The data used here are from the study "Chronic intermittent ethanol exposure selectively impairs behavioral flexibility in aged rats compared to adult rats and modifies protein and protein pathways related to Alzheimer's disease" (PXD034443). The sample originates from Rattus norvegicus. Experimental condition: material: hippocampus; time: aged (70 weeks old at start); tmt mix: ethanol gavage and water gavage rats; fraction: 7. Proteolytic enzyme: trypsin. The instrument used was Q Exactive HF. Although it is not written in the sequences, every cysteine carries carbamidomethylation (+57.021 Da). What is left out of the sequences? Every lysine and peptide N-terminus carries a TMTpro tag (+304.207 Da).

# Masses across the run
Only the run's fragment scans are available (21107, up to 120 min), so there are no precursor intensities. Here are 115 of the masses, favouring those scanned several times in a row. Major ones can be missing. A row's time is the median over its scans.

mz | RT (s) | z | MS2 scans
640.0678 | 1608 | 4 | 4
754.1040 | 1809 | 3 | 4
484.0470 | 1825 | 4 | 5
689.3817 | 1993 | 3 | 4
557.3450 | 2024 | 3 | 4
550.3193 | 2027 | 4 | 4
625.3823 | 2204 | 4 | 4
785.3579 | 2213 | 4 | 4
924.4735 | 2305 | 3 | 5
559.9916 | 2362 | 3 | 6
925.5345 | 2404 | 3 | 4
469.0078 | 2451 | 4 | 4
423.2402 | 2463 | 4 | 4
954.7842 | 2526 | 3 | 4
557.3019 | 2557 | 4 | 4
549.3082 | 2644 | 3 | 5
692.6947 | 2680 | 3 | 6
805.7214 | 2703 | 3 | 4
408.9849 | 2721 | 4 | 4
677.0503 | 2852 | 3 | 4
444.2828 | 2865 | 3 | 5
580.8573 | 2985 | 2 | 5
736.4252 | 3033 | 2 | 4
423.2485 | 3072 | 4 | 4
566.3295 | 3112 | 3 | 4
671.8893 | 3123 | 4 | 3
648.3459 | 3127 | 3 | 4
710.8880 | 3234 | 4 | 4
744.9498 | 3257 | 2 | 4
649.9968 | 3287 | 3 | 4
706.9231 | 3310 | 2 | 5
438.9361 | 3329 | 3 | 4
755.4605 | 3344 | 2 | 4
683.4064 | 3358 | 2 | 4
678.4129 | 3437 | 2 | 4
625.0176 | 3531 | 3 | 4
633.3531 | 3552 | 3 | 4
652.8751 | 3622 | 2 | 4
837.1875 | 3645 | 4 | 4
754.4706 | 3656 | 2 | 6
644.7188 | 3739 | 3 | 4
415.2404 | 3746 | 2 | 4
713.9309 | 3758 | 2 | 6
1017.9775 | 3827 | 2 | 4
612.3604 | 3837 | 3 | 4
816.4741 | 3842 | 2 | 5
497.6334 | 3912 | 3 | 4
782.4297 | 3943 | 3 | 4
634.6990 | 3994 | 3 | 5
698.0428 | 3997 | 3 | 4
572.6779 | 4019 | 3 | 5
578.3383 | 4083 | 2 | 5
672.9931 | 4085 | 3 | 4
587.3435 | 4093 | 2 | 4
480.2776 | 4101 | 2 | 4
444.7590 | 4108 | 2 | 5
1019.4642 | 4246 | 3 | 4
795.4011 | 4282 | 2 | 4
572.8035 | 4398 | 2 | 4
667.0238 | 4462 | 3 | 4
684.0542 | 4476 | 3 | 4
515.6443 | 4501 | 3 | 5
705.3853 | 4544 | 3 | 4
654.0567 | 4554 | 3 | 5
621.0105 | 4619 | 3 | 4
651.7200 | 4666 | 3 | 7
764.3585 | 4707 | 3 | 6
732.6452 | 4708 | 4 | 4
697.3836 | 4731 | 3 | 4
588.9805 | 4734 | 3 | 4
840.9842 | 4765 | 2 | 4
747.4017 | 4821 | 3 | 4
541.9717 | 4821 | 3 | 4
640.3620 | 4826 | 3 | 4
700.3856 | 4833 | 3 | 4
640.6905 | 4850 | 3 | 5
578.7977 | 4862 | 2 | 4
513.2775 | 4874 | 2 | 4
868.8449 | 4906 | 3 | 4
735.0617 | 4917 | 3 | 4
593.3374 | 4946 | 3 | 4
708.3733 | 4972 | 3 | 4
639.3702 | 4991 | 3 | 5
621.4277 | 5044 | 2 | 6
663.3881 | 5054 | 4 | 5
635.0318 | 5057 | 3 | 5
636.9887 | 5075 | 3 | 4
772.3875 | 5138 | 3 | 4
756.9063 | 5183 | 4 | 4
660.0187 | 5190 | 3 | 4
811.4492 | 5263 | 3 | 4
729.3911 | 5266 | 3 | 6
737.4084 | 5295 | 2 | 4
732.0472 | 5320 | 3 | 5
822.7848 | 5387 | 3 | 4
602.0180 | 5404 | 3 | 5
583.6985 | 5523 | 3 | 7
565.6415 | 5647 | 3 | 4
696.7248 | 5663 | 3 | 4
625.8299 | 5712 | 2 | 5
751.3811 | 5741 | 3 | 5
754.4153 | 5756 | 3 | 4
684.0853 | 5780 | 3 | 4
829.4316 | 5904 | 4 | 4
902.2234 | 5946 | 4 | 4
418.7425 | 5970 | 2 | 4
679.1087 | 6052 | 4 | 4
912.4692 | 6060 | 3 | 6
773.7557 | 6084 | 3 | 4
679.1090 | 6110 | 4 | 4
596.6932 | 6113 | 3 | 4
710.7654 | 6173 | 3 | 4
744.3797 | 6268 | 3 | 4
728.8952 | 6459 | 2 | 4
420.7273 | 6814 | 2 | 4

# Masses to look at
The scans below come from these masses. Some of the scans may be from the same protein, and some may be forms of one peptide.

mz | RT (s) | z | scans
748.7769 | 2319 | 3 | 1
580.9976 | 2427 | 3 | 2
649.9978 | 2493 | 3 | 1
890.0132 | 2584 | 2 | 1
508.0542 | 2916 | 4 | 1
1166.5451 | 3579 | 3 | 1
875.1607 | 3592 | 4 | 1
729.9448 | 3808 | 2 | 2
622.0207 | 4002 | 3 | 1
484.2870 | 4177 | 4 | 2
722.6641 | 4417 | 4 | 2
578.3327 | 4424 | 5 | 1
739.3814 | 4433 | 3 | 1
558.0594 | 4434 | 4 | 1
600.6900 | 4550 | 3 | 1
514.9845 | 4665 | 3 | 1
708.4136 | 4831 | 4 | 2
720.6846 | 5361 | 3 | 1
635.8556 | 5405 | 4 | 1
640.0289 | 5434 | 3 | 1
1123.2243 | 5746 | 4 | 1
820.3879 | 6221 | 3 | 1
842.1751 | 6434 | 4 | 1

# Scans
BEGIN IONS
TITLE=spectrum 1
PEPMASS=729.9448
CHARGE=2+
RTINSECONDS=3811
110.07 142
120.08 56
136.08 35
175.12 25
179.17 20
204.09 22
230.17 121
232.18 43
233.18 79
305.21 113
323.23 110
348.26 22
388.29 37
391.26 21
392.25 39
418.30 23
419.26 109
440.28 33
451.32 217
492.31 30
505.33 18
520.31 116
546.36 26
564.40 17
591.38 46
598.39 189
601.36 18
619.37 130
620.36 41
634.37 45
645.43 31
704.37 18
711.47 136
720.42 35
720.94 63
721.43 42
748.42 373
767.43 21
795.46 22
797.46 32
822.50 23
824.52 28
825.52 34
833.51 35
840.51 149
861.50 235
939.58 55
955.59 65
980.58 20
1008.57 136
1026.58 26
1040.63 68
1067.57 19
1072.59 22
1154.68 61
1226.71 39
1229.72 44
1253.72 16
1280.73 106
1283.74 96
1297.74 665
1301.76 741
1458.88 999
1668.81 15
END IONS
Matched peaks: 451.32 [y1] | 598.39 [y2] | 711.47 [y3] | 840.51 [y4] | 939.58 [y5] | 1040.63 [y6] | 419.26 [b1] | 520.31 [b2] | 619.37 [b3] | 748.42 [b4] | 861.50 [b5] | 1008.57 [b6] | 822.50 [y4-H2O] | 601.36 [b3-H2O] | 391.26 [a1] | 492.31 [a2] | 591.38 [a3] | 720.42 [a4] | 833.51 [a5] | 980.58 [a6] | 720.94 [precursor-H2O²⁺] | 721.43 [precursor-NH3²⁺] | 1458.88 [precursor] | 120.08 [immonium F] | 305.21 [intact tag]
Candidate: NTVEIFK
Match confidence: 99%
Source protein: Serum paraoxonase/arylesterase 2 (Pon2, Q6AXM8)

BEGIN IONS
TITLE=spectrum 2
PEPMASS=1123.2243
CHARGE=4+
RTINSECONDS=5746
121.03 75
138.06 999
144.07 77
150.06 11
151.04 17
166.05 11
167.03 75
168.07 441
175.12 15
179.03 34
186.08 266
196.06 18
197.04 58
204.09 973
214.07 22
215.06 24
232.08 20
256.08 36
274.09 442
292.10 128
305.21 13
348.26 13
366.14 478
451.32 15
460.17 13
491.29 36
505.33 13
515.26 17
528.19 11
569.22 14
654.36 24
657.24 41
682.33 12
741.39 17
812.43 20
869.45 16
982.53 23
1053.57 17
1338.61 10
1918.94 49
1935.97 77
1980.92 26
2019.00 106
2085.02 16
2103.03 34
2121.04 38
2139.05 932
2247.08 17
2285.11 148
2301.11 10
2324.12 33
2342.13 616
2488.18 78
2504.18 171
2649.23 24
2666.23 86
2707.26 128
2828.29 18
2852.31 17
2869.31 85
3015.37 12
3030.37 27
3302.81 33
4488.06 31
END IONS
Matched peaks: 175.12 [y1] | 682.33 [y5] | 491.29 [b1] | 654.36 [b2] | 741.39 [b3] | 812.43 [b4] | 869.45 [b5] | 982.53 [b6] | 1053.57 [b7] | 138.06 [HexNAc fragment] | 144.07 [HexNAc fragment] | 168.07 [HexNAc-2H2O] | 186.08 [HexNAc-H2O] | 204.09 [HexNAc] | 274.09 [NeuAc-H2O] | 292.10 [NeuAc] | 366.14 [HexHexNAc] | 528.19 [Hex2HexNAc] | 657.24 [HexHexNAcNeuAc] | 1935.97 [Y0] | 2139.05 [Y1] | 2285.11 [Y1+Fuc] | 2342.13 [Y2] | 2488.18 [Y2+Fuc] | 2504.18 [Y3] | 2666.23 [Y4] | 2828.29 [Y5] | 305.21 [intact tag]
Candidate: WYSAGLASN[+2553.9097]SSWFR
Match confidence: 90%
Source protein: Prostaglandin-H2 D-isomerase (Ptgds, P22057)

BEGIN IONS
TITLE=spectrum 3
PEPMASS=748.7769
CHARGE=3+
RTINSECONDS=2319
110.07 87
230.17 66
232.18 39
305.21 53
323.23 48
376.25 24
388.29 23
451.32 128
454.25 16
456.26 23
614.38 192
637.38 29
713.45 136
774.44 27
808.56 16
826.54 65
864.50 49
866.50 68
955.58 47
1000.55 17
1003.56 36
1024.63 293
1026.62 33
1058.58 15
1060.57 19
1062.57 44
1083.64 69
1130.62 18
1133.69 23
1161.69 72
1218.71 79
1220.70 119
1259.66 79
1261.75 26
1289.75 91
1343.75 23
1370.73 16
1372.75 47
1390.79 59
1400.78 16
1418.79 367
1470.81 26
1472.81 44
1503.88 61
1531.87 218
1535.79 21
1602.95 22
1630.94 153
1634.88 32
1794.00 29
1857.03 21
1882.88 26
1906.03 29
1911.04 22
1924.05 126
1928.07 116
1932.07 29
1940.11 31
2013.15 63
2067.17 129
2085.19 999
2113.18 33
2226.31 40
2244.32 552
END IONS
Matched peaks: 451.32 [y1] | 614.38 [y2] | 713.45 [y3] | 826.54 [y4] | 955.58 [y5] | 1026.62 [y6] | 1083.64 [y7] | 1220.70 [y8] | 376.25 [b1] | 808.56 [b2] | 1024.63 [b4] | 1161.69 [b5] | 1218.71 [b6] | 1289.75 [b7] | 1418.79 [b8] | 1531.87 [b9] | 1630.94 [b10] | 1794.00 [b11] | 1400.78 [b8-H2O] | 1133.69 [a5] | 1261.75 [a7] | 1390.79 [a8] | 1503.88 [a9] | 1602.95 [a10] | 2244.32 [precursor] | 110.07 [immonium H] | 305.21 [intact tag]
Candidate: AKTDHGAEIVYK
Match confidence: 99%
Source protein: Microtubule-associated protein tau (Mapt, P19332)

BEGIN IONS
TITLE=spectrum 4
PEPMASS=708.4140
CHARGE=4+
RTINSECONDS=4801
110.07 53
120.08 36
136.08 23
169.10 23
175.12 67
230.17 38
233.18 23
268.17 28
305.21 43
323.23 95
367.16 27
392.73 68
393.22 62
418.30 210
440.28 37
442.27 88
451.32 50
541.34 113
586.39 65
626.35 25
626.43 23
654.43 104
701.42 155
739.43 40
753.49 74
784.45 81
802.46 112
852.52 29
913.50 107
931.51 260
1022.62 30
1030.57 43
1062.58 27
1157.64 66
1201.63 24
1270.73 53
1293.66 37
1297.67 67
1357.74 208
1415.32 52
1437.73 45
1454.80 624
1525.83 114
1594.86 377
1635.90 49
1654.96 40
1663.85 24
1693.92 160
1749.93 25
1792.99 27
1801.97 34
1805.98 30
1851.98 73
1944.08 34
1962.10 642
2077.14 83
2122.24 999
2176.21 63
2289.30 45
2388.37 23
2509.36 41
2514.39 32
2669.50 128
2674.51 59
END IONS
Matched peaks: nothing assigned
Candidate: unidentified

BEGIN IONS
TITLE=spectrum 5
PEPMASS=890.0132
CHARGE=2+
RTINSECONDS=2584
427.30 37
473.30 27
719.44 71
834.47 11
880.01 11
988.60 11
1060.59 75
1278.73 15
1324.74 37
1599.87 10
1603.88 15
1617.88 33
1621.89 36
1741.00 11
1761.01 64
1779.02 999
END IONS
Matched peaks: nothing assigned
Candidate: no confident match

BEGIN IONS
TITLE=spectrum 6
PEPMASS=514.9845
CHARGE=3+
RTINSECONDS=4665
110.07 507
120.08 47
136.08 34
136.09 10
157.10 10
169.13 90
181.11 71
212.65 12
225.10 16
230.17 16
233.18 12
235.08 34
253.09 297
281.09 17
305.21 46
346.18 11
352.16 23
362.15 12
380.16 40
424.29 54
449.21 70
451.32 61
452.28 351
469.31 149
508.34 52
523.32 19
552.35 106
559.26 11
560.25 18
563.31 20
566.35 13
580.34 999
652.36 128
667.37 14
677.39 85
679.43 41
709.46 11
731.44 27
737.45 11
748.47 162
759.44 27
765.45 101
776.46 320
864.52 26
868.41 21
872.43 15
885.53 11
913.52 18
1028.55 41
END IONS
Matched peaks: 451.32 [y1] | 679.43 [y3] | 452.28 [b1] | 523.32 [b2] | 652.36 [b3] | 765.45 [b4] | 864.52 [b5] | 424.29 [a1] | 737.45 [a4] | 120.08 [immonium F] | 305.21 [intact tag]
Candidate: FAELVVEK
Match confidence: 99%
Source protein: Protocadherin-19 (Pcdh19, A0A0G2K8I5)

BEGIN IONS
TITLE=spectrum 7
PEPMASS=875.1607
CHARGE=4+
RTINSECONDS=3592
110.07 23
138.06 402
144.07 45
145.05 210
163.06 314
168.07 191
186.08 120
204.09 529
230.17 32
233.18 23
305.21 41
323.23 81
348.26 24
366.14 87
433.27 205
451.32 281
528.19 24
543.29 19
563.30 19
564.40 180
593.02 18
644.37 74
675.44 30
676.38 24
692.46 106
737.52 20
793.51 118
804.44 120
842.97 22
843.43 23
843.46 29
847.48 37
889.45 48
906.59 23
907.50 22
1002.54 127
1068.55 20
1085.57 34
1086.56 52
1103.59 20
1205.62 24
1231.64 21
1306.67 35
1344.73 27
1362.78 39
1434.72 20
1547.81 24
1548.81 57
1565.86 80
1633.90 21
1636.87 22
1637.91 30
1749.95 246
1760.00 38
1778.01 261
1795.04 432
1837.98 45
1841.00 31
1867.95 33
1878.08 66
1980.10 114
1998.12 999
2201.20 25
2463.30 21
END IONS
Matched peaks: 451.32 [y1] | 564.40 [y2] | 692.46 [y3] | 793.51 [y4] | 906.59 [y5] | 1362.78 [y9] | 433.27 [b1] | 644.37 [b3] | 889.45 [b5] | 1002.54 [b6] | 1103.59 [b7] | 1231.64 [b8] | 1344.73 [b9] | 675.44 [y3-NH3] | 1085.57 [b7-H2O] | 1086.56 [b7-NH3] | 138.06 [HexNAc fragment] | 144.07 [HexNAc fragment] | 168.07 [HexNAc-2H2O] | 186.08 [HexNAc-H2O] | 204.09 [HexNAc] | 366.14 [HexHexNAc] | 528.19 [Hex2HexNAc] | 1795.04 [Y0] | 1998.12 [Y1] | 2201.20 [Y2] | 305.21 [intact tag]
Candidate: QPNMN[+1702.5813]LTQLK
Match confidence: 90%
Source protein: Serum paraoxonase/arylesterase 2 (Pon2, Q6AXM8)

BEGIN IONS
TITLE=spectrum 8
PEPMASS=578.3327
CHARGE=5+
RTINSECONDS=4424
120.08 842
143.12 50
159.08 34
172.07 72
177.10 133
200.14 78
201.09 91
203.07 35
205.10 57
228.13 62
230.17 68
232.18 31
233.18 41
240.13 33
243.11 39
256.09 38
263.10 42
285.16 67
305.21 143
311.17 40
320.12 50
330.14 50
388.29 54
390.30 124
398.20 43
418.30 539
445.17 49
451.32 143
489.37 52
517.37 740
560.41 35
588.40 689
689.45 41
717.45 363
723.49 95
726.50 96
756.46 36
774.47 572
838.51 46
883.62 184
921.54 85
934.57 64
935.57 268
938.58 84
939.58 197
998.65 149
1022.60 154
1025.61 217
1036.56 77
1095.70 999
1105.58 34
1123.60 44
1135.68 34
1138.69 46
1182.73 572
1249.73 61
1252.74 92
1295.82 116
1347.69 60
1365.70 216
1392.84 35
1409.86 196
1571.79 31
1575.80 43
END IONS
Matched peaks: 451.32 [y1] | 883.62 [y2] | 998.65 [y3] | 1095.70 [y4] | 1182.73 [y5] | 1295.82 [y6] | 1409.86 [y7] | 418.30 [b1] | 517.37 [b2] | 588.40 [b3] | 717.45 [b4] | 774.47 [b5] | 921.54 [b6] | 1036.56 [b7] | 1123.60 [b8] | 1365.70 [b11] | 1392.84 [y7-NH3] | 756.46 [b5-H2O] | 1105.58 [b8-H2O] | 1347.69 [b11-H2O] | 1575.80 [b13-NH3] | 390.30 [a1] | 489.37 [a2] | 560.41 [a3] | 689.45 [a4] | 159.08 [internal-SA] | 172.07 [internal-NG] | 177.10 [internal-GF-CO] | 200.14 [internal-IN-CO] | 201.09 [internal-AE] | 203.07 [internal-DS] | 205.10 [internal-GF] | 228.13 [internal-IN] | 243.11 [internal-ANG] | 263.10 [internal-FD] | 285.16 [internal-NGI] | 320.12 [internal-GFD] | 330.14 [internal-SANG] | 120.08 [immonium F] | 305.21 [intact tag]
Candidate: LVAEGFDSANGINISPDKK
Match confidence: 99%
Source protein: Serum paraoxonase/arylesterase 2 (Pon2, Q6AXM8)

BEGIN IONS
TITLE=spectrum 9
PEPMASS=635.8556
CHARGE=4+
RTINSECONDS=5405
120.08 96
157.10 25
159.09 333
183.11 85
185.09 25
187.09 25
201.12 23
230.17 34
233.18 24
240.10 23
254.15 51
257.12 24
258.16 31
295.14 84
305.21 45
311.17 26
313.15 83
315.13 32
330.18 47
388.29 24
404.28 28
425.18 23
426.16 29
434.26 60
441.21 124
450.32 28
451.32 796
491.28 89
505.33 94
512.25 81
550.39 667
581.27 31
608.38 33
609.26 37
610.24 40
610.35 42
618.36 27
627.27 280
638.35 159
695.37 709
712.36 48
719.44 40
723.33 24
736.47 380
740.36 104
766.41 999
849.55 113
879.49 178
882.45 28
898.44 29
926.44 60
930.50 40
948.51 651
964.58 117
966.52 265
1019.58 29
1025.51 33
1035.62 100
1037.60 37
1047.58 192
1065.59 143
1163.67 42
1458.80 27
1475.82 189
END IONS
Matched peaks: 451.32 [y1] | 550.39 [y2] | 736.47 [y3] | 849.55 [y4] | 964.58 [y5] | 1035.62 [y6] | 1163.67 [y7] | 1475.82 [y10] | 434.26 [b1] | 491.28 [b2] | 638.35 [b3] | 695.37 [b4] | 766.41 [b5] | 879.49 [b6] | 966.52 [b7] | 1065.59 [b8] | 719.44 [y3-NH3] | 1458.80 [y10-NH3] | 948.51 [b7-H2O] | 1047.58 [b8-H2O] | 610.35 [a3] | 1037.60 [a8] | 157.10 [internal-PS-CO] | 183.11 [internal-LS-H2O] | 185.09 [internal-PS] | 201.12 [internal-LS] | 257.12 [internal-QQ] | 295.14 [internal-PSQ-H2O] | 313.15 [internal-PSQ] | 315.13 [internal-QAD] | 441.21 [internal-PSQQ] | 512.25 [internal-PSQQA] | 627.27 [internal-PSQQAD] | 120.08 [immonium F] | 159.09 [immonium W] | 305.21 [intact tag]
Candidate: EGFGALSVPSQQADLWVK
Match confidence: 99%
Source protein: Rab11 family-interacting protein 5 (Rab11fip5, A0A0G2K1W1)

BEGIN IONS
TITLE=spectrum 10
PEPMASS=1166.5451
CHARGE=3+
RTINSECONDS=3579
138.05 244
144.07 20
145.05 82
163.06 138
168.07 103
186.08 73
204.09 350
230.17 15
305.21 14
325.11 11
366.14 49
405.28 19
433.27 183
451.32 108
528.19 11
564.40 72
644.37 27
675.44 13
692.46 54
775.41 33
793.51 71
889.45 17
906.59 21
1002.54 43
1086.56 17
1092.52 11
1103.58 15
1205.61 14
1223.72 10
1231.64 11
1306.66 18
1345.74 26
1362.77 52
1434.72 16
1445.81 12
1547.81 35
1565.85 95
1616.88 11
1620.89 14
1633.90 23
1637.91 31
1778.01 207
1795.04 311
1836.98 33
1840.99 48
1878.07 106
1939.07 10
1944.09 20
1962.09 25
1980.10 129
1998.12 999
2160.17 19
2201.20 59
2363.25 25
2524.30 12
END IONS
Matched peaks: 451.32 [y1] | 564.40 [y2] | 692.46 [y3] | 793.51 [y4] | 906.59 [y5] | 1362.77 [y9] | 433.27 [b1] | 644.37 [b3] | 775.41 [b4] | 889.45 [b5] | 1002.54 [b6] | 1103.58 [b7] | 1231.64 [b8] | 675.44 [y3-NH3] | 1345.74 [y9-NH3] | 1086.56 [b7-NH3] | 405.28 [a1] | 138.05 [HexNAc fragment] | 144.07 [HexNAc fragment] | 168.07 [HexNAc-2H2O] | 186.08 [HexNAc-H2O] | 204.09 [HexNAc] | 366.14 [HexHexNAc] | 528.19 [Hex2HexNAc] | 1795.04 [Y0] | 1998.12 [Y1] | 2201.20 [Y2] | 2363.25 [Y3] | 305.21 [intact tag]
Candidate: QPNMN[+1702.5813]LTQLK
Match confidence: 90%
Source protein: Serum paraoxonase/arylesterase 2 (Pon2, Q6AXM8)

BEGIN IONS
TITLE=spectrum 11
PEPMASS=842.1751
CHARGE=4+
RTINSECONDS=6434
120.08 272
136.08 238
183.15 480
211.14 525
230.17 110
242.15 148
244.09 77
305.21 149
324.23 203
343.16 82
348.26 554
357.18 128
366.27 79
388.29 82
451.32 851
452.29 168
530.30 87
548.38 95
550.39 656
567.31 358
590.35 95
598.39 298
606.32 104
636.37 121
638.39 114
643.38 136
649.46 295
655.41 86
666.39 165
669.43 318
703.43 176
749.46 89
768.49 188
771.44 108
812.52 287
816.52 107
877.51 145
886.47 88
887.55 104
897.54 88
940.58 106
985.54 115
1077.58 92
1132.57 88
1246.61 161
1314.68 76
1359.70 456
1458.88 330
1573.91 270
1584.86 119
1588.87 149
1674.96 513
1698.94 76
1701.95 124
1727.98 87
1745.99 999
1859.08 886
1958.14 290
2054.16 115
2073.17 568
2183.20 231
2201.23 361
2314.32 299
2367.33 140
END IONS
Matched peaks: nothing assigned
Candidate: no reliable match

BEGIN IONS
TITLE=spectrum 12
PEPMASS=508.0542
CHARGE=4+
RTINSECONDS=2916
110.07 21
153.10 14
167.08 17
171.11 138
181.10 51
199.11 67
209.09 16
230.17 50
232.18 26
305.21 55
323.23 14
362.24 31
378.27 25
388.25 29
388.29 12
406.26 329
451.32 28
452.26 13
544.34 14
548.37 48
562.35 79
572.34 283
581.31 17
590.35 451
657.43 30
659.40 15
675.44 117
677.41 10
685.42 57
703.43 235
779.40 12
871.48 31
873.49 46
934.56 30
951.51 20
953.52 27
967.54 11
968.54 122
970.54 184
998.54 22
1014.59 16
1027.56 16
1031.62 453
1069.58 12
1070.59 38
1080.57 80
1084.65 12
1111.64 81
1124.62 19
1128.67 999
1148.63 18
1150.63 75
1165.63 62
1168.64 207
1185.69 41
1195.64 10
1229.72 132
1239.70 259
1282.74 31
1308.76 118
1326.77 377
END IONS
Matched peaks: 451.32 [y1] | 548.37 [y2] | 677.41 [y3] | 934.56 [y5] | 1031.62 [y6] | 1128.67 [y7] | 1229.72 [y8] | 1326.77 [y9] | 406.26 [b1] | 590.35 [b3] | 703.43 [b4] | 659.40 [y3-H2O] | 1014.59 [y6-NH3] | 1111.64 [y7-NH3] | 1308.76 [y9-H2O] | 572.34 [b3-H2O] | 685.42 [b4-H2O] | 378.27 [a1] | 562.35 [a3] | 675.44 [a4] | 171.11 [internal-PT-CO] | 181.10 [internal-PT-H2O] | 199.11 [internal-PT] | 452.26 [internal-PPTR] | 581.31 [internal-PPTRE] | 305.21 [intact tag]
Candidate: TPSLPTPPTREPK
Match confidence: 99%
Source protein: Microtubule-associated protein tau (Mapt, P19332)

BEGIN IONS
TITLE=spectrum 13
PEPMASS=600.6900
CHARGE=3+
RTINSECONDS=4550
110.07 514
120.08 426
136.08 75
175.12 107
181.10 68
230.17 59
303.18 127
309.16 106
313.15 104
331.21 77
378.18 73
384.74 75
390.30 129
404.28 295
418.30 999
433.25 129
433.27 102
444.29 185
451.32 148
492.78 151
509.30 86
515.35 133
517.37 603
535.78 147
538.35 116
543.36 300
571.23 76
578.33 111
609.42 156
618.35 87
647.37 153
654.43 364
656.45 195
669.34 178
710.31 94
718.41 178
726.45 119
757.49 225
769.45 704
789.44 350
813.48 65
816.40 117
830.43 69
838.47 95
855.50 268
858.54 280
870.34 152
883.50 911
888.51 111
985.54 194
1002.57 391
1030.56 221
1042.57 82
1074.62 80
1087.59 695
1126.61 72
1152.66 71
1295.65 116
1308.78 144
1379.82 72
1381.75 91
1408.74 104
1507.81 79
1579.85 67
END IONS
Matched peaks: 175.12 [y1] | 331.21 [y3] | 444.29 [y4] | 543.36 [y5] | 656.45 [y6] | 757.49 [y7] | 858.54 [y8] | 1074.62 [y10] | 418.30 [b1] | 515.35 [b2] | 726.45 [b4] | 813.48 [b5] | 1126.61 [b8-H2O] | 390.30 [a1] | 309.16 [internal-PPN]
Candidate: IPPNSETTLVLVGR
Match confidence: 99%
Source protein: Band 3 anion transport protein (Slc4a1, P23562)

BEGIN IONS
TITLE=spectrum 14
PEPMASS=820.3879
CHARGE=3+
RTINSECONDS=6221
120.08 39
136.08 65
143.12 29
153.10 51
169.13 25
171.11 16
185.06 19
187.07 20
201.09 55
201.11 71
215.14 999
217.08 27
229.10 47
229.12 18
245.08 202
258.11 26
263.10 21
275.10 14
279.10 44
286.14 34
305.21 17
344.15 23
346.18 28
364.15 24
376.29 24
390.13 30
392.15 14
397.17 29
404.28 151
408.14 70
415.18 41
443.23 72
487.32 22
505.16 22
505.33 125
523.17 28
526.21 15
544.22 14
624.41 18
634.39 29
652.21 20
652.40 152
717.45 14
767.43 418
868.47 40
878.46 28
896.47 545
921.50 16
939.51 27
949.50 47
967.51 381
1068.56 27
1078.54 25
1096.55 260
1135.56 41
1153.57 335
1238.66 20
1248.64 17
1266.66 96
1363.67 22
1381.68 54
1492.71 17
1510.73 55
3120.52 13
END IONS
Matched peaks: 215.14 [y2] | 346.18 [y3] | 443.23 [y4] | 404.28 [b1] | 505.33 [b2] | 652.40 [b3] | 767.43 [b4] | 896.47 [b5] | 967.51 [b6] | 1096.55 [b7] | 1153.57 [b8] | 1266.66 [b9] | 1381.68 [b10] | 1510.73 [b11] | 487.32 [b2-H2O] | 634.39 [b3-H2O] | 878.46 [b5-H2O] | 949.50 [b6-H2O] | 1078.54 [b7-H2O] | 1135.56 [b8-H2O] | 1248.64 [b9-H2O] | 1363.67 [b10-H2O] | 1492.71 [b11-H2O] | 376.29 [a1] | 624.41 [a3] | 868.47 [a5] | 939.51 [a6] | 1068.56 [a7] | 1238.66 [a9] | 143.12 [internal-GL-CO] | 171.11 [internal-GL] | 187.07 [internal-EG] | 201.09 [internal-EA] | 201.11 [internal-PM-CO] | 217.08 [internal-DE-CO] | 229.10 [internal-PM] | 229.12 [internal-LD] | 245.08 [internal-DE] | 258.11 [internal-AEG] | 263.10 [internal-FD] | 279.10 [internal-YD] | 286.14 [internal-GLD] | 344.15 [internal-DEV] | 364.15 [internal-TFD] | 390.13 [internal-DEY-H2O] | 392.15 [internal-FDE] | 408.14 [internal-DEY] | 415.18 [internal-EGLD] | 523.17 [internal-DEYD] | 120.08 [immonium F] | 136.08 [immonium Y] | 305.21 [intact tag]
Candidate: VTFDEAEGLDEYDEVPMPV
Match confidence: 99%
Source protein: Band 3 anion transport protein (Slc4a1, P23562)

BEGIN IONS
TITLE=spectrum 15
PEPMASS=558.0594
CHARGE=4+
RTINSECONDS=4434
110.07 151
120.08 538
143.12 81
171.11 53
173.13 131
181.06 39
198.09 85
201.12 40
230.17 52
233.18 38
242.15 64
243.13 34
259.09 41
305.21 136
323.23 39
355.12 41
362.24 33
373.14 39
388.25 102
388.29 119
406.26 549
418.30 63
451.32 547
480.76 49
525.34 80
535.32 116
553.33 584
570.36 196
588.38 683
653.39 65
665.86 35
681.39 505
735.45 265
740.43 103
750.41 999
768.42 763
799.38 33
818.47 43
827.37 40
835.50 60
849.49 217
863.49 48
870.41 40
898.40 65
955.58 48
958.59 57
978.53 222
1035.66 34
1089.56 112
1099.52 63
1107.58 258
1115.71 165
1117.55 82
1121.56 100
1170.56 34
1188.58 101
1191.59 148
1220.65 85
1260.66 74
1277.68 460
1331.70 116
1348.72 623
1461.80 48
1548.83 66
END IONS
Matched peaks: 451.32 [y1] | 588.38 [y2] | 735.45 [y3] | 849.49 [y4] | 978.53 [y5] | 1107.58 [y6] | 1220.65 [y7] | 1277.68 [y8] | 1348.72 [y9] | 1461.80 [y10] | 1548.83 [y11] | 406.26 [b1] | 553.33 [b2] | 681.39 [b3] | 768.42 [b4] | 480.76 [y5-H2O²⁺] | 1089.56 [y6-H2O] | 1260.66 [y8-NH3] | 1331.70 [y9-NH3] | 665.86 [y9-H2O²⁺] | 535.32 [b2-H2O] | 750.41 [b4-H2O] | 863.49 [b5-H2O] | 525.34 [a2] | 653.39 [a3] | 740.43 [a4] | 143.12 [internal-GL-CO] | 171.11 [internal-GL] | 173.13 [internal-SI-CO] | 201.12 [internal-SI] | 242.15 [internal-IAG] | 243.13 [internal-LE] | 259.09 [internal-EE] | 355.12 [internal-EEN-H2O] | 373.14 [internal-EEN] | 110.07 [immonium H] | 120.08 [immonium F] | 305.21 [intact tag]
Candidate: TFQSIAGLEENFHK
Match confidence: 99%
Source protein: Myc box-dependent-interacting protein 1 (Bin1, O08839)

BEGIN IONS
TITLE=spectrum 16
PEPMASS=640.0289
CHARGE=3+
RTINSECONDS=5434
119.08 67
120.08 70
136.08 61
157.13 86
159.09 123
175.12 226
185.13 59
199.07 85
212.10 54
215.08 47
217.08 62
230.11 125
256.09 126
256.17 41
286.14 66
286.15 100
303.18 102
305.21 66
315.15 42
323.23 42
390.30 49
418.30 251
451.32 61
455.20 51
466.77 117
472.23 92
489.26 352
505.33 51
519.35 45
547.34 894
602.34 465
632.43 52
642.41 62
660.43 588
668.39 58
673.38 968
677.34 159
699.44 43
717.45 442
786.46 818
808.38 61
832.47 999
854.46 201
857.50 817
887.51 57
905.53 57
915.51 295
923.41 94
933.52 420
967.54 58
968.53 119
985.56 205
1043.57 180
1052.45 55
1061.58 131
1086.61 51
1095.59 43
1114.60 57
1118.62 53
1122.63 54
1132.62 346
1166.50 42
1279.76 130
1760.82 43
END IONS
Matched peaks: 175.12 [y1] | 303.18 [y2] | 489.26 [y3] | 602.34 [y4] | 673.38 [y5] | 786.46 [y6] | 857.50 [y7] | 985.56 [y8] | 1086.61 [y9] | 418.30 [b1] | 547.34 [b2] | 660.43 [b3] | 717.45 [b4] | 832.47 [b5] | 933.52 [b6] | 1061.58 [b7] | 1132.62 [b8] | 286.15 [y2-NH3] | 472.23 [y3-NH3] | 968.53 [y8-NH3] | 642.41 [b3-H2O] | 699.44 [b4-H2O] | 915.51 [b6-H2O] | 1043.57 [b7-H2O] | 1114.60 [b8-H2O] | 390.30 [a1] | 519.35 [a2] | 632.43 [a3] | 905.53 [a6] | 157.13 [internal-AL-CO] | 185.13 [internal-AL] | 199.07 [internal-DT-H2O] | 212.10 [internal-TQ-H2O] | 217.08 [internal-DT] | 230.11 [internal-TQ] | 256.17 [internal-ALA] | 286.14 [internal-LGD] | 315.15 [internal-WQ] | 159.09 [immonium W] | 305.21 [intact tag]
Candidate: LELGDTQALALWQR
Match confidence: 99%
Source protein: Probable arginine--tRNA ligase, mitochondrial (Rars2, B0BNA3)

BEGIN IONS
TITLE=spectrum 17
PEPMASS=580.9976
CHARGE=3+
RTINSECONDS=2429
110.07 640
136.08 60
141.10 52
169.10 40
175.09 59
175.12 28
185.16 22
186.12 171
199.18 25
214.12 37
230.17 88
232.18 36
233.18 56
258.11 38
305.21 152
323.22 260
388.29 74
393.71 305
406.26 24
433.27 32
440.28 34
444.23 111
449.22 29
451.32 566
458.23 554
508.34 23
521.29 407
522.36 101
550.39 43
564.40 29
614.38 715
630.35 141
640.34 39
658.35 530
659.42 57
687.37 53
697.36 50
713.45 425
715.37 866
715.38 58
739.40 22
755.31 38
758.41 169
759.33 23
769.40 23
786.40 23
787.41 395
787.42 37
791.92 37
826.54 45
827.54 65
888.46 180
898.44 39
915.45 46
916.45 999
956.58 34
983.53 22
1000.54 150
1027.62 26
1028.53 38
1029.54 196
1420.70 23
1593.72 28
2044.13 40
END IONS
Compared with scan 3, the neutral mass is about 503.34 Da lighter. Shared peaks include scan 3's y1, y2, y3 and y4. Moved by the same mass: scan 3's b4 to 521.29 (b2 here), b5 to 658.35 (b3 here), b6 to 715.37 (b4 here), b7 to 786.40 (b5 here), b8 to 915.45 (b6 here).
Matched peaks: 451.32 [y1] | 614.38 [y2] | 713.45 [y3] | 826.54 [y4] | 406.26 [b1] | 521.29 [b2] | 658.35 [b3] | 715.37 [b4] | 786.40 [b5] | 393.71 [b5²⁺] | 915.45 [b6] | 458.23 [b6²⁺] | 1028.53 [b7] | 640.34 [b3-H2O] | 697.36 [b4-H2O] | 449.22 [b6-H2O²⁺] | 630.35 [a3] | 687.37 [a4] | 758.41 [a5] | 1000.54 [a7] | 258.11 [internal-GAE] | 110.07 [immonium H] | 136.08 [immonium Y] | 305.21 [intact tag]
Candidate: TDHGAEIVYK
Match confidence: 99%
Source protein: Microtubule-associated protein tau (Mapt, P19332)

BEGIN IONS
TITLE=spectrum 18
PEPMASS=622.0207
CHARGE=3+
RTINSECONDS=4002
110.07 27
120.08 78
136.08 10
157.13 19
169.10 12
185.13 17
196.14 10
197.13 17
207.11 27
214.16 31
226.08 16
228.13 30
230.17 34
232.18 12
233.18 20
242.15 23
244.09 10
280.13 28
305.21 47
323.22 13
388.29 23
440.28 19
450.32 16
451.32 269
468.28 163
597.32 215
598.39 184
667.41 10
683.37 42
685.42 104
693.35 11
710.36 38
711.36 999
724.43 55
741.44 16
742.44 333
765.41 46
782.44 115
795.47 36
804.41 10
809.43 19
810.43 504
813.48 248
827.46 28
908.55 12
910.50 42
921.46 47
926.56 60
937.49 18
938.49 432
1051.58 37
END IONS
Matched peaks: 451.32 [y1] | 598.39 [y2] | 685.42 [y3] | 742.44 [y4] | 813.48 [y5] | 926.56 [y6] | 468.28 [b1] | 597.32 [b2] | 711.36 [b3] | 810.43 [b4] | 938.49 [b5] | 1051.58 [b6] | 667.41 [y3-H2O] | 724.43 [y4-H2O] | 795.47 [y5-H2O] | 908.55 [y6-H2O] | 693.35 [b3-H2O] | 921.46 [b5-NH3] | 440.28 [a1] | 683.37 [a3] | 782.44 [a4] | 910.50 [a5] | 157.13 [internal-IA-CO] | 185.13 [internal-IA] | 214.16 [internal-QI-CO] | 226.08 [internal-EN-H2O] | 228.13 [internal-VQ] | 242.15 [internal-QI] | 244.09 [internal-EN] | 120.08 [immonium F] | 136.08 [immonium Y] | 305.21 [intact tag]
Candidate: YENVQIAGSFK
Match confidence: 99%
Source protein: Serine dehydratase-like (Sdsl, A0A6N3IN21)

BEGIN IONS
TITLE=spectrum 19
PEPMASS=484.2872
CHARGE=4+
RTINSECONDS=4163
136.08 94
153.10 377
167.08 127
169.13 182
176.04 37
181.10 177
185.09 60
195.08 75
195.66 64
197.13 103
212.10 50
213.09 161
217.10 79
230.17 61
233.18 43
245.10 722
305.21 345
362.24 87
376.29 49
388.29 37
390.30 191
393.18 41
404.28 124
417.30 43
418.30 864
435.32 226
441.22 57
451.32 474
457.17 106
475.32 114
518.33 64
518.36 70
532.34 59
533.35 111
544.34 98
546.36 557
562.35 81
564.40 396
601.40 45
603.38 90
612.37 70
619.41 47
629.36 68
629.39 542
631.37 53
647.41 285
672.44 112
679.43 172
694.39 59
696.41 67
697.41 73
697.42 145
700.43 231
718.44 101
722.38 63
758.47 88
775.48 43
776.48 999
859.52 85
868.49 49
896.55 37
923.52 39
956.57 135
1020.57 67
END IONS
Matched peaks: 451.32 [y1] | 564.40 [y2] | 679.43 [y3] | 776.48 [y4] | 923.52 [y5] | 1020.57 [y6] | 418.30 [b1] | 546.36 [b2] | 647.41 [b3] | 718.44 [b4] | 758.47 [y4-H2O] | 859.52 [y5-CH4SO] | 956.57 [y6-CH4SO] | 629.39 [b3-H2O] | 700.43 [b4-H2O] | 896.55 [b6-H2O] | 390.30 [a1] | 518.36 [a2] | 619.41 [a3] | 169.13 [internal-PV-CO] | 185.09 [internal-PD-CO] | 197.13 [internal-PV] | 213.09 [internal-PD] | 217.10 [internal-PM[+15.9949]-CO] | 245.10 [internal-PM[+15.9949]] | 441.22 [internal-PVPM[+15.9949]] | 457.17 [internal-PM[+15.9949]PD] | 305.21 [intact tag]
Candidate: LQTAPVPM[+15.9949]PDLK
Match confidence: 99%
Source protein: Microtubule-associated protein tau (Mapt, P19332)

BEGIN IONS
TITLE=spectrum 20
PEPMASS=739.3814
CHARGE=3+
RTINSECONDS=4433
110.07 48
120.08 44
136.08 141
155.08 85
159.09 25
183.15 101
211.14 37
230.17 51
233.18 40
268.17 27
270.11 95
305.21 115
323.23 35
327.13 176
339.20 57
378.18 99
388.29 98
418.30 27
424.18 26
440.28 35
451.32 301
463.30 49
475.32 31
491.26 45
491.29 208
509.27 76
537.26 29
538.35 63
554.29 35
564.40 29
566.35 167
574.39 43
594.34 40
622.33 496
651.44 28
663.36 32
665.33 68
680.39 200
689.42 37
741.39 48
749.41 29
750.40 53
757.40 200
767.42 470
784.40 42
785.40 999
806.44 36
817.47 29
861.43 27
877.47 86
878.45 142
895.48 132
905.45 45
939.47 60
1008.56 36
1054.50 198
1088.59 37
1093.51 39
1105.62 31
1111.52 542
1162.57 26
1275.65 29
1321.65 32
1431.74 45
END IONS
Matched peaks: 451.32 [y1] | 566.35 [y2] | 680.39 [y3] | 767.42 [y4] | 895.48 [y5] | 1008.56 [y6] | 1105.62 [y7] | 1431.74 [y11] | 491.29 [b1] | 622.33 [b2] | 785.40 [b3] | 939.47 [b5] | 1054.50 [b6] | 1111.52 [b7] | 1321.65 [b9] | 663.36 [y3-NH3] | 749.41 [y4-H2O] | 750.40 [y4-NH3] | 877.47 [y5-H2O] | 878.45 [y5-NH3] | 1088.59 [y7-NH3] | 1093.51 [b7-H2O] | 463.30 [a1] | 594.34 [a2] | 757.40 [a3] | 155.08 [internal-PG] | 183.15 [internal-PL-CO] | 211.14 [internal-PL] | 268.17 [internal-GPL] | 270.11 [internal-PGD] | 327.13 [internal-PGDG] | 339.20 [internal-PLQ] | 424.18 [internal-PGDGP] | 537.26 [internal-PGDGPL] | 136.08 [immonium Y] | 159.09 [immonium W] | 305.21 [intact tag]
Candidate: WMYPGDGPLQSNDK
Match confidence: 99%
Source protein: Rabphilin-3A (Rph3a, P47709)

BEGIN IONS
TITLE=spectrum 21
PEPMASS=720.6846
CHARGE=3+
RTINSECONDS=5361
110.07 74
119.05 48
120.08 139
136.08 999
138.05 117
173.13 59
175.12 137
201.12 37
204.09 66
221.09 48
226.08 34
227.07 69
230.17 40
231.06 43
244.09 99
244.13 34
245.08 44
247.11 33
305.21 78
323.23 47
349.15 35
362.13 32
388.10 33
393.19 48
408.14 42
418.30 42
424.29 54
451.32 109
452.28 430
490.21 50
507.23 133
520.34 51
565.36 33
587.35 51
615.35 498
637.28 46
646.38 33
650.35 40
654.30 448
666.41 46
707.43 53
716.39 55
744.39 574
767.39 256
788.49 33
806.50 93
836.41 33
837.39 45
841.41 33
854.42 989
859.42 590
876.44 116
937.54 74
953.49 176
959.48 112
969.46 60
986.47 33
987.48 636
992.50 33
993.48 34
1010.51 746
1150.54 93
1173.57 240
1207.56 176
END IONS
Matched peaks: 175.12 [y1] | 393.19 [y3] | 507.23 [y4] | 654.30 [y5] | 767.39 [y6] | 854.42 [y7] | 953.49 [y8] | 1010.51 [y9] | 1173.57 [y10] | 452.28 [b1] | 615.35 [b2] | 744.39 [b3] | 859.42 [b4] | 987.48 [b5] | 1150.54 [b6] | 1207.56 [b7] | 490.21 [y4-NH3] | 637.28 [y5-NH3] | 836.41 [y7-H2O] | 837.39 [y7-NH3] | 992.50 [y9-H2O] | 993.48 [y9-NH3] | 841.41 [b4-H2O] | 969.46 [b5-H2O] | 424.29 [a1] | 587.35 [a2] | 716.39 [a3] | 959.48 [a5] | 173.13 [internal-SL-CO] | 201.12 [internal-SL] | 221.09 [internal-YG] | 227.07 [internal-ED-H2O] | 244.09 [internal-DQ] | 244.13 [internal-GVS] | 245.08 [internal-ED] | 349.15 [internal-QYG] | 408.14 [internal-YED] | 120.08 [immonium F] | 136.08 [immonium Y] | 305.21 [intact tag]
Candidate: FYEDQYGVSLFNSMR
Match confidence: 99%
Source protein: Protein Niban 2 (Niban2, B4F7E8)

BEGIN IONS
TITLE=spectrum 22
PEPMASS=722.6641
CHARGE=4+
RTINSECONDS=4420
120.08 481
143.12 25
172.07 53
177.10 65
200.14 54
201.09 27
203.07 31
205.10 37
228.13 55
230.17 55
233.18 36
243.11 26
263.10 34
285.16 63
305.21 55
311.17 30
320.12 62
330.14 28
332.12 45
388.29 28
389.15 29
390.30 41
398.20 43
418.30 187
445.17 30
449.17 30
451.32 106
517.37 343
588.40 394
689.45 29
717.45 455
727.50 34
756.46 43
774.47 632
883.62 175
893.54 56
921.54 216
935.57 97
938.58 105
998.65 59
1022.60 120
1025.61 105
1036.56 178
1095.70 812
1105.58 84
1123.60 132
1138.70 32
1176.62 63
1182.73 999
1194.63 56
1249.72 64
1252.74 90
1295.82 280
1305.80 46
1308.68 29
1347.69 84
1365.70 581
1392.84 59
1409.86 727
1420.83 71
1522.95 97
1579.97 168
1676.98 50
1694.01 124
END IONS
Same neutral mass as scan 8, in a different charge state and at about the same time. The peaks in common include that scan's b11, y1, y2, y3, y4, y5, y6 and y7.
Matched peaks: 451.32 [y1] | 883.62 [y2] | 998.65 [y3] | 1095.70 [y4] | 1182.73 [y5] | 1295.82 [y6] | 1409.86 [y7] | 1522.95 [y8] | 1579.97 [y9] | 1694.01 [y10] | 418.30 [b1] | 517.37 [b2] | 588.40 [b3] | 717.45 [b4] | 774.47 [b5] | 921.54 [b6] | 1036.56 [b7] | 1123.60 [b8] | 1194.63 [b9] | 1308.68 [b10] | 1365.70 [b11] | 1392.84 [y7-NH3] | 1676.98 [y10-NH3] | 756.46 [b5-H2O] | 1105.58 [b8-H2O] | 1176.62 [b9-H2O] | 1347.69 [b11-H2O] | 390.30 [a1] | 689.45 [a4] | 893.54 [a6] | 172.07 [internal-NG] | 177.10 [internal-GF-CO] | 200.14 [internal-IN-CO] | 201.09 [internal-AE] | 203.07 [internal-DS] | 205.10 [internal-GF] | 228.13 [internal-IN] | 243.11 [internal-ANG] | 263.10 [internal-FD] | 285.16 [internal-NGI] | 320.12 [internal-GFD] | 330.14 [internal-SANG] | 449.17 [internal-EGFD] | 120.08 [immonium F] | 305.21 [intact tag]
Candidate: LVAEGFDSANGINISPDKK
Match confidence: 99%
Source protein: Serum paraoxonase/arylesterase 2 (Pon2, Q6AXM8)

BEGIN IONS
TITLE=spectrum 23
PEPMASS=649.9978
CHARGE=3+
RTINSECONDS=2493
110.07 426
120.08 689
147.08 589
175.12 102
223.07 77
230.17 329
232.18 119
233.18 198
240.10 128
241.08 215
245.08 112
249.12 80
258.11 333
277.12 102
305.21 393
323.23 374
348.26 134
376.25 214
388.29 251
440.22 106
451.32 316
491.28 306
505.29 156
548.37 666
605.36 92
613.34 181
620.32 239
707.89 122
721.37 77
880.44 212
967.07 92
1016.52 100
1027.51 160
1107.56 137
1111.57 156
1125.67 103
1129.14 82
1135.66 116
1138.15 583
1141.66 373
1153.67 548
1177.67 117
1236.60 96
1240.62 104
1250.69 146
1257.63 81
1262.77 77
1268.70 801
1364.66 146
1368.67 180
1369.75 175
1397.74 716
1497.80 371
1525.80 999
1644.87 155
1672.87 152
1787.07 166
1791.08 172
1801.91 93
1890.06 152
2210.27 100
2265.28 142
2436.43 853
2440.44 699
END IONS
Matched peaks: 147.08 [y1] | 376.25 [b1] | 491.28 [b2] | 620.32 [b3] | 721.37 [b4] | 1153.67 [b5] | 1268.70 [b6] | 1397.74 [b7] | 1525.80 [b8] | 1672.87 [b9] | 1801.91 [b10] | 258.11 [y2-H2O] | 1135.66 [b5-H2O] | 1250.69 [b6-H2O] | 348.26 [a1] | 1125.67 [a5] | 1369.75 [a7] | 1497.80 [a8] | 1644.87 [a9] | 120.08 [immonium F] | 305.21 [intact tag]
Candidate: ADETKDEQFEQ
Match confidence: 99%
Source protein: Myc box-dependent-interacting protein 1 (Bin1, O08839)

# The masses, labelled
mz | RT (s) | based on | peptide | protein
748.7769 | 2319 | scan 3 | AKTDHGAEIVYK | Mapt
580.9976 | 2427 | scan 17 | TDHGAEIVYK | Mapt
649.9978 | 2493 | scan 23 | ADETKDEQFEQ | Bin1
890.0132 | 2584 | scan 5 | no label | -
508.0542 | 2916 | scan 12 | TPSLPTPPTREPK | Mapt
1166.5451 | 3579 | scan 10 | QPNMN[+1702.5813]LTQLK | Pon2
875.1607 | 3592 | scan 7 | QPNMN[+1702.5813]LTQLK | Pon2
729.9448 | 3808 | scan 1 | NTVEIFK | Pon2
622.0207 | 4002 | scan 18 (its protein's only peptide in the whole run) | YENVQIAGSFK | Sdsl (rests on one peptide)
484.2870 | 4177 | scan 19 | LQTAPVPM[+15.9949]PDLK | Mapt
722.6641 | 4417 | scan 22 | LVAEGFDSANGINISPDKK | Pon2
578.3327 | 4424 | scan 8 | LVAEGFDSANGINISPDKK | Pon2
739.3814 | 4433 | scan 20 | WMYPGDGPLQSNDK | Rph3a
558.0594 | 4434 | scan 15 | TFQSIAGLEENFHK | Bin1
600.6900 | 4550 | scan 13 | IPPNSETTLVLVGR | Slc4a1
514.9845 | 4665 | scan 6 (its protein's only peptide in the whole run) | FAELVVEK | Pcdh19 (rests on one peptide)
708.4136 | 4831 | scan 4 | no label | -
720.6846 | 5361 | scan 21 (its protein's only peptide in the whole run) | FYEDQYGVSLFNSMR | Niban2 (rests on one peptide)
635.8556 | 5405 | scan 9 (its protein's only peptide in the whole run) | EGFGALSVPSQQADLWVK | Rab11fip5 (rests on one peptide)
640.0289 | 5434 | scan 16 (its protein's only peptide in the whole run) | LELGDTQALALWQR | Rars2 (rests on one peptide)
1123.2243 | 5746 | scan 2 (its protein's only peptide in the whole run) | WYSAGLASN[+2553.9097]SSWFR | Ptgds (rests on one peptide)
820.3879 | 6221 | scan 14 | VTFDEAEGLDEYDEVPMPV | Slc4a1
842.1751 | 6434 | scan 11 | no label | -

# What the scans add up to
- Scans 1, 7, 8, 10 and 22: 3 peptides of Serum paraoxonase/arylesterase 2 (Pon2, Q6AXM8). These scans cover residues 138-144, 214-232 and 250-259 of its 354 residues.
- Scans 3, 12, 17 and 19: 4 peptides of Microtubule-associated protein tau (Mapt, P19332). These scans cover residues 523-535, 554-565 and 695-706 of its 752 residues.
- Scans 13 and 14: 2 peptides of Band 3 anion transport protein (Slc4a1, P23562). These scans cover residues 233-246 and 909-927 of its 927 residues.
- Scans 15 and 23: 2 peptides of Myc box-dependent-interacting protein 1 (Bin1, O08839). These scans cover residues 36-46 and 241-254 of its 588 residues.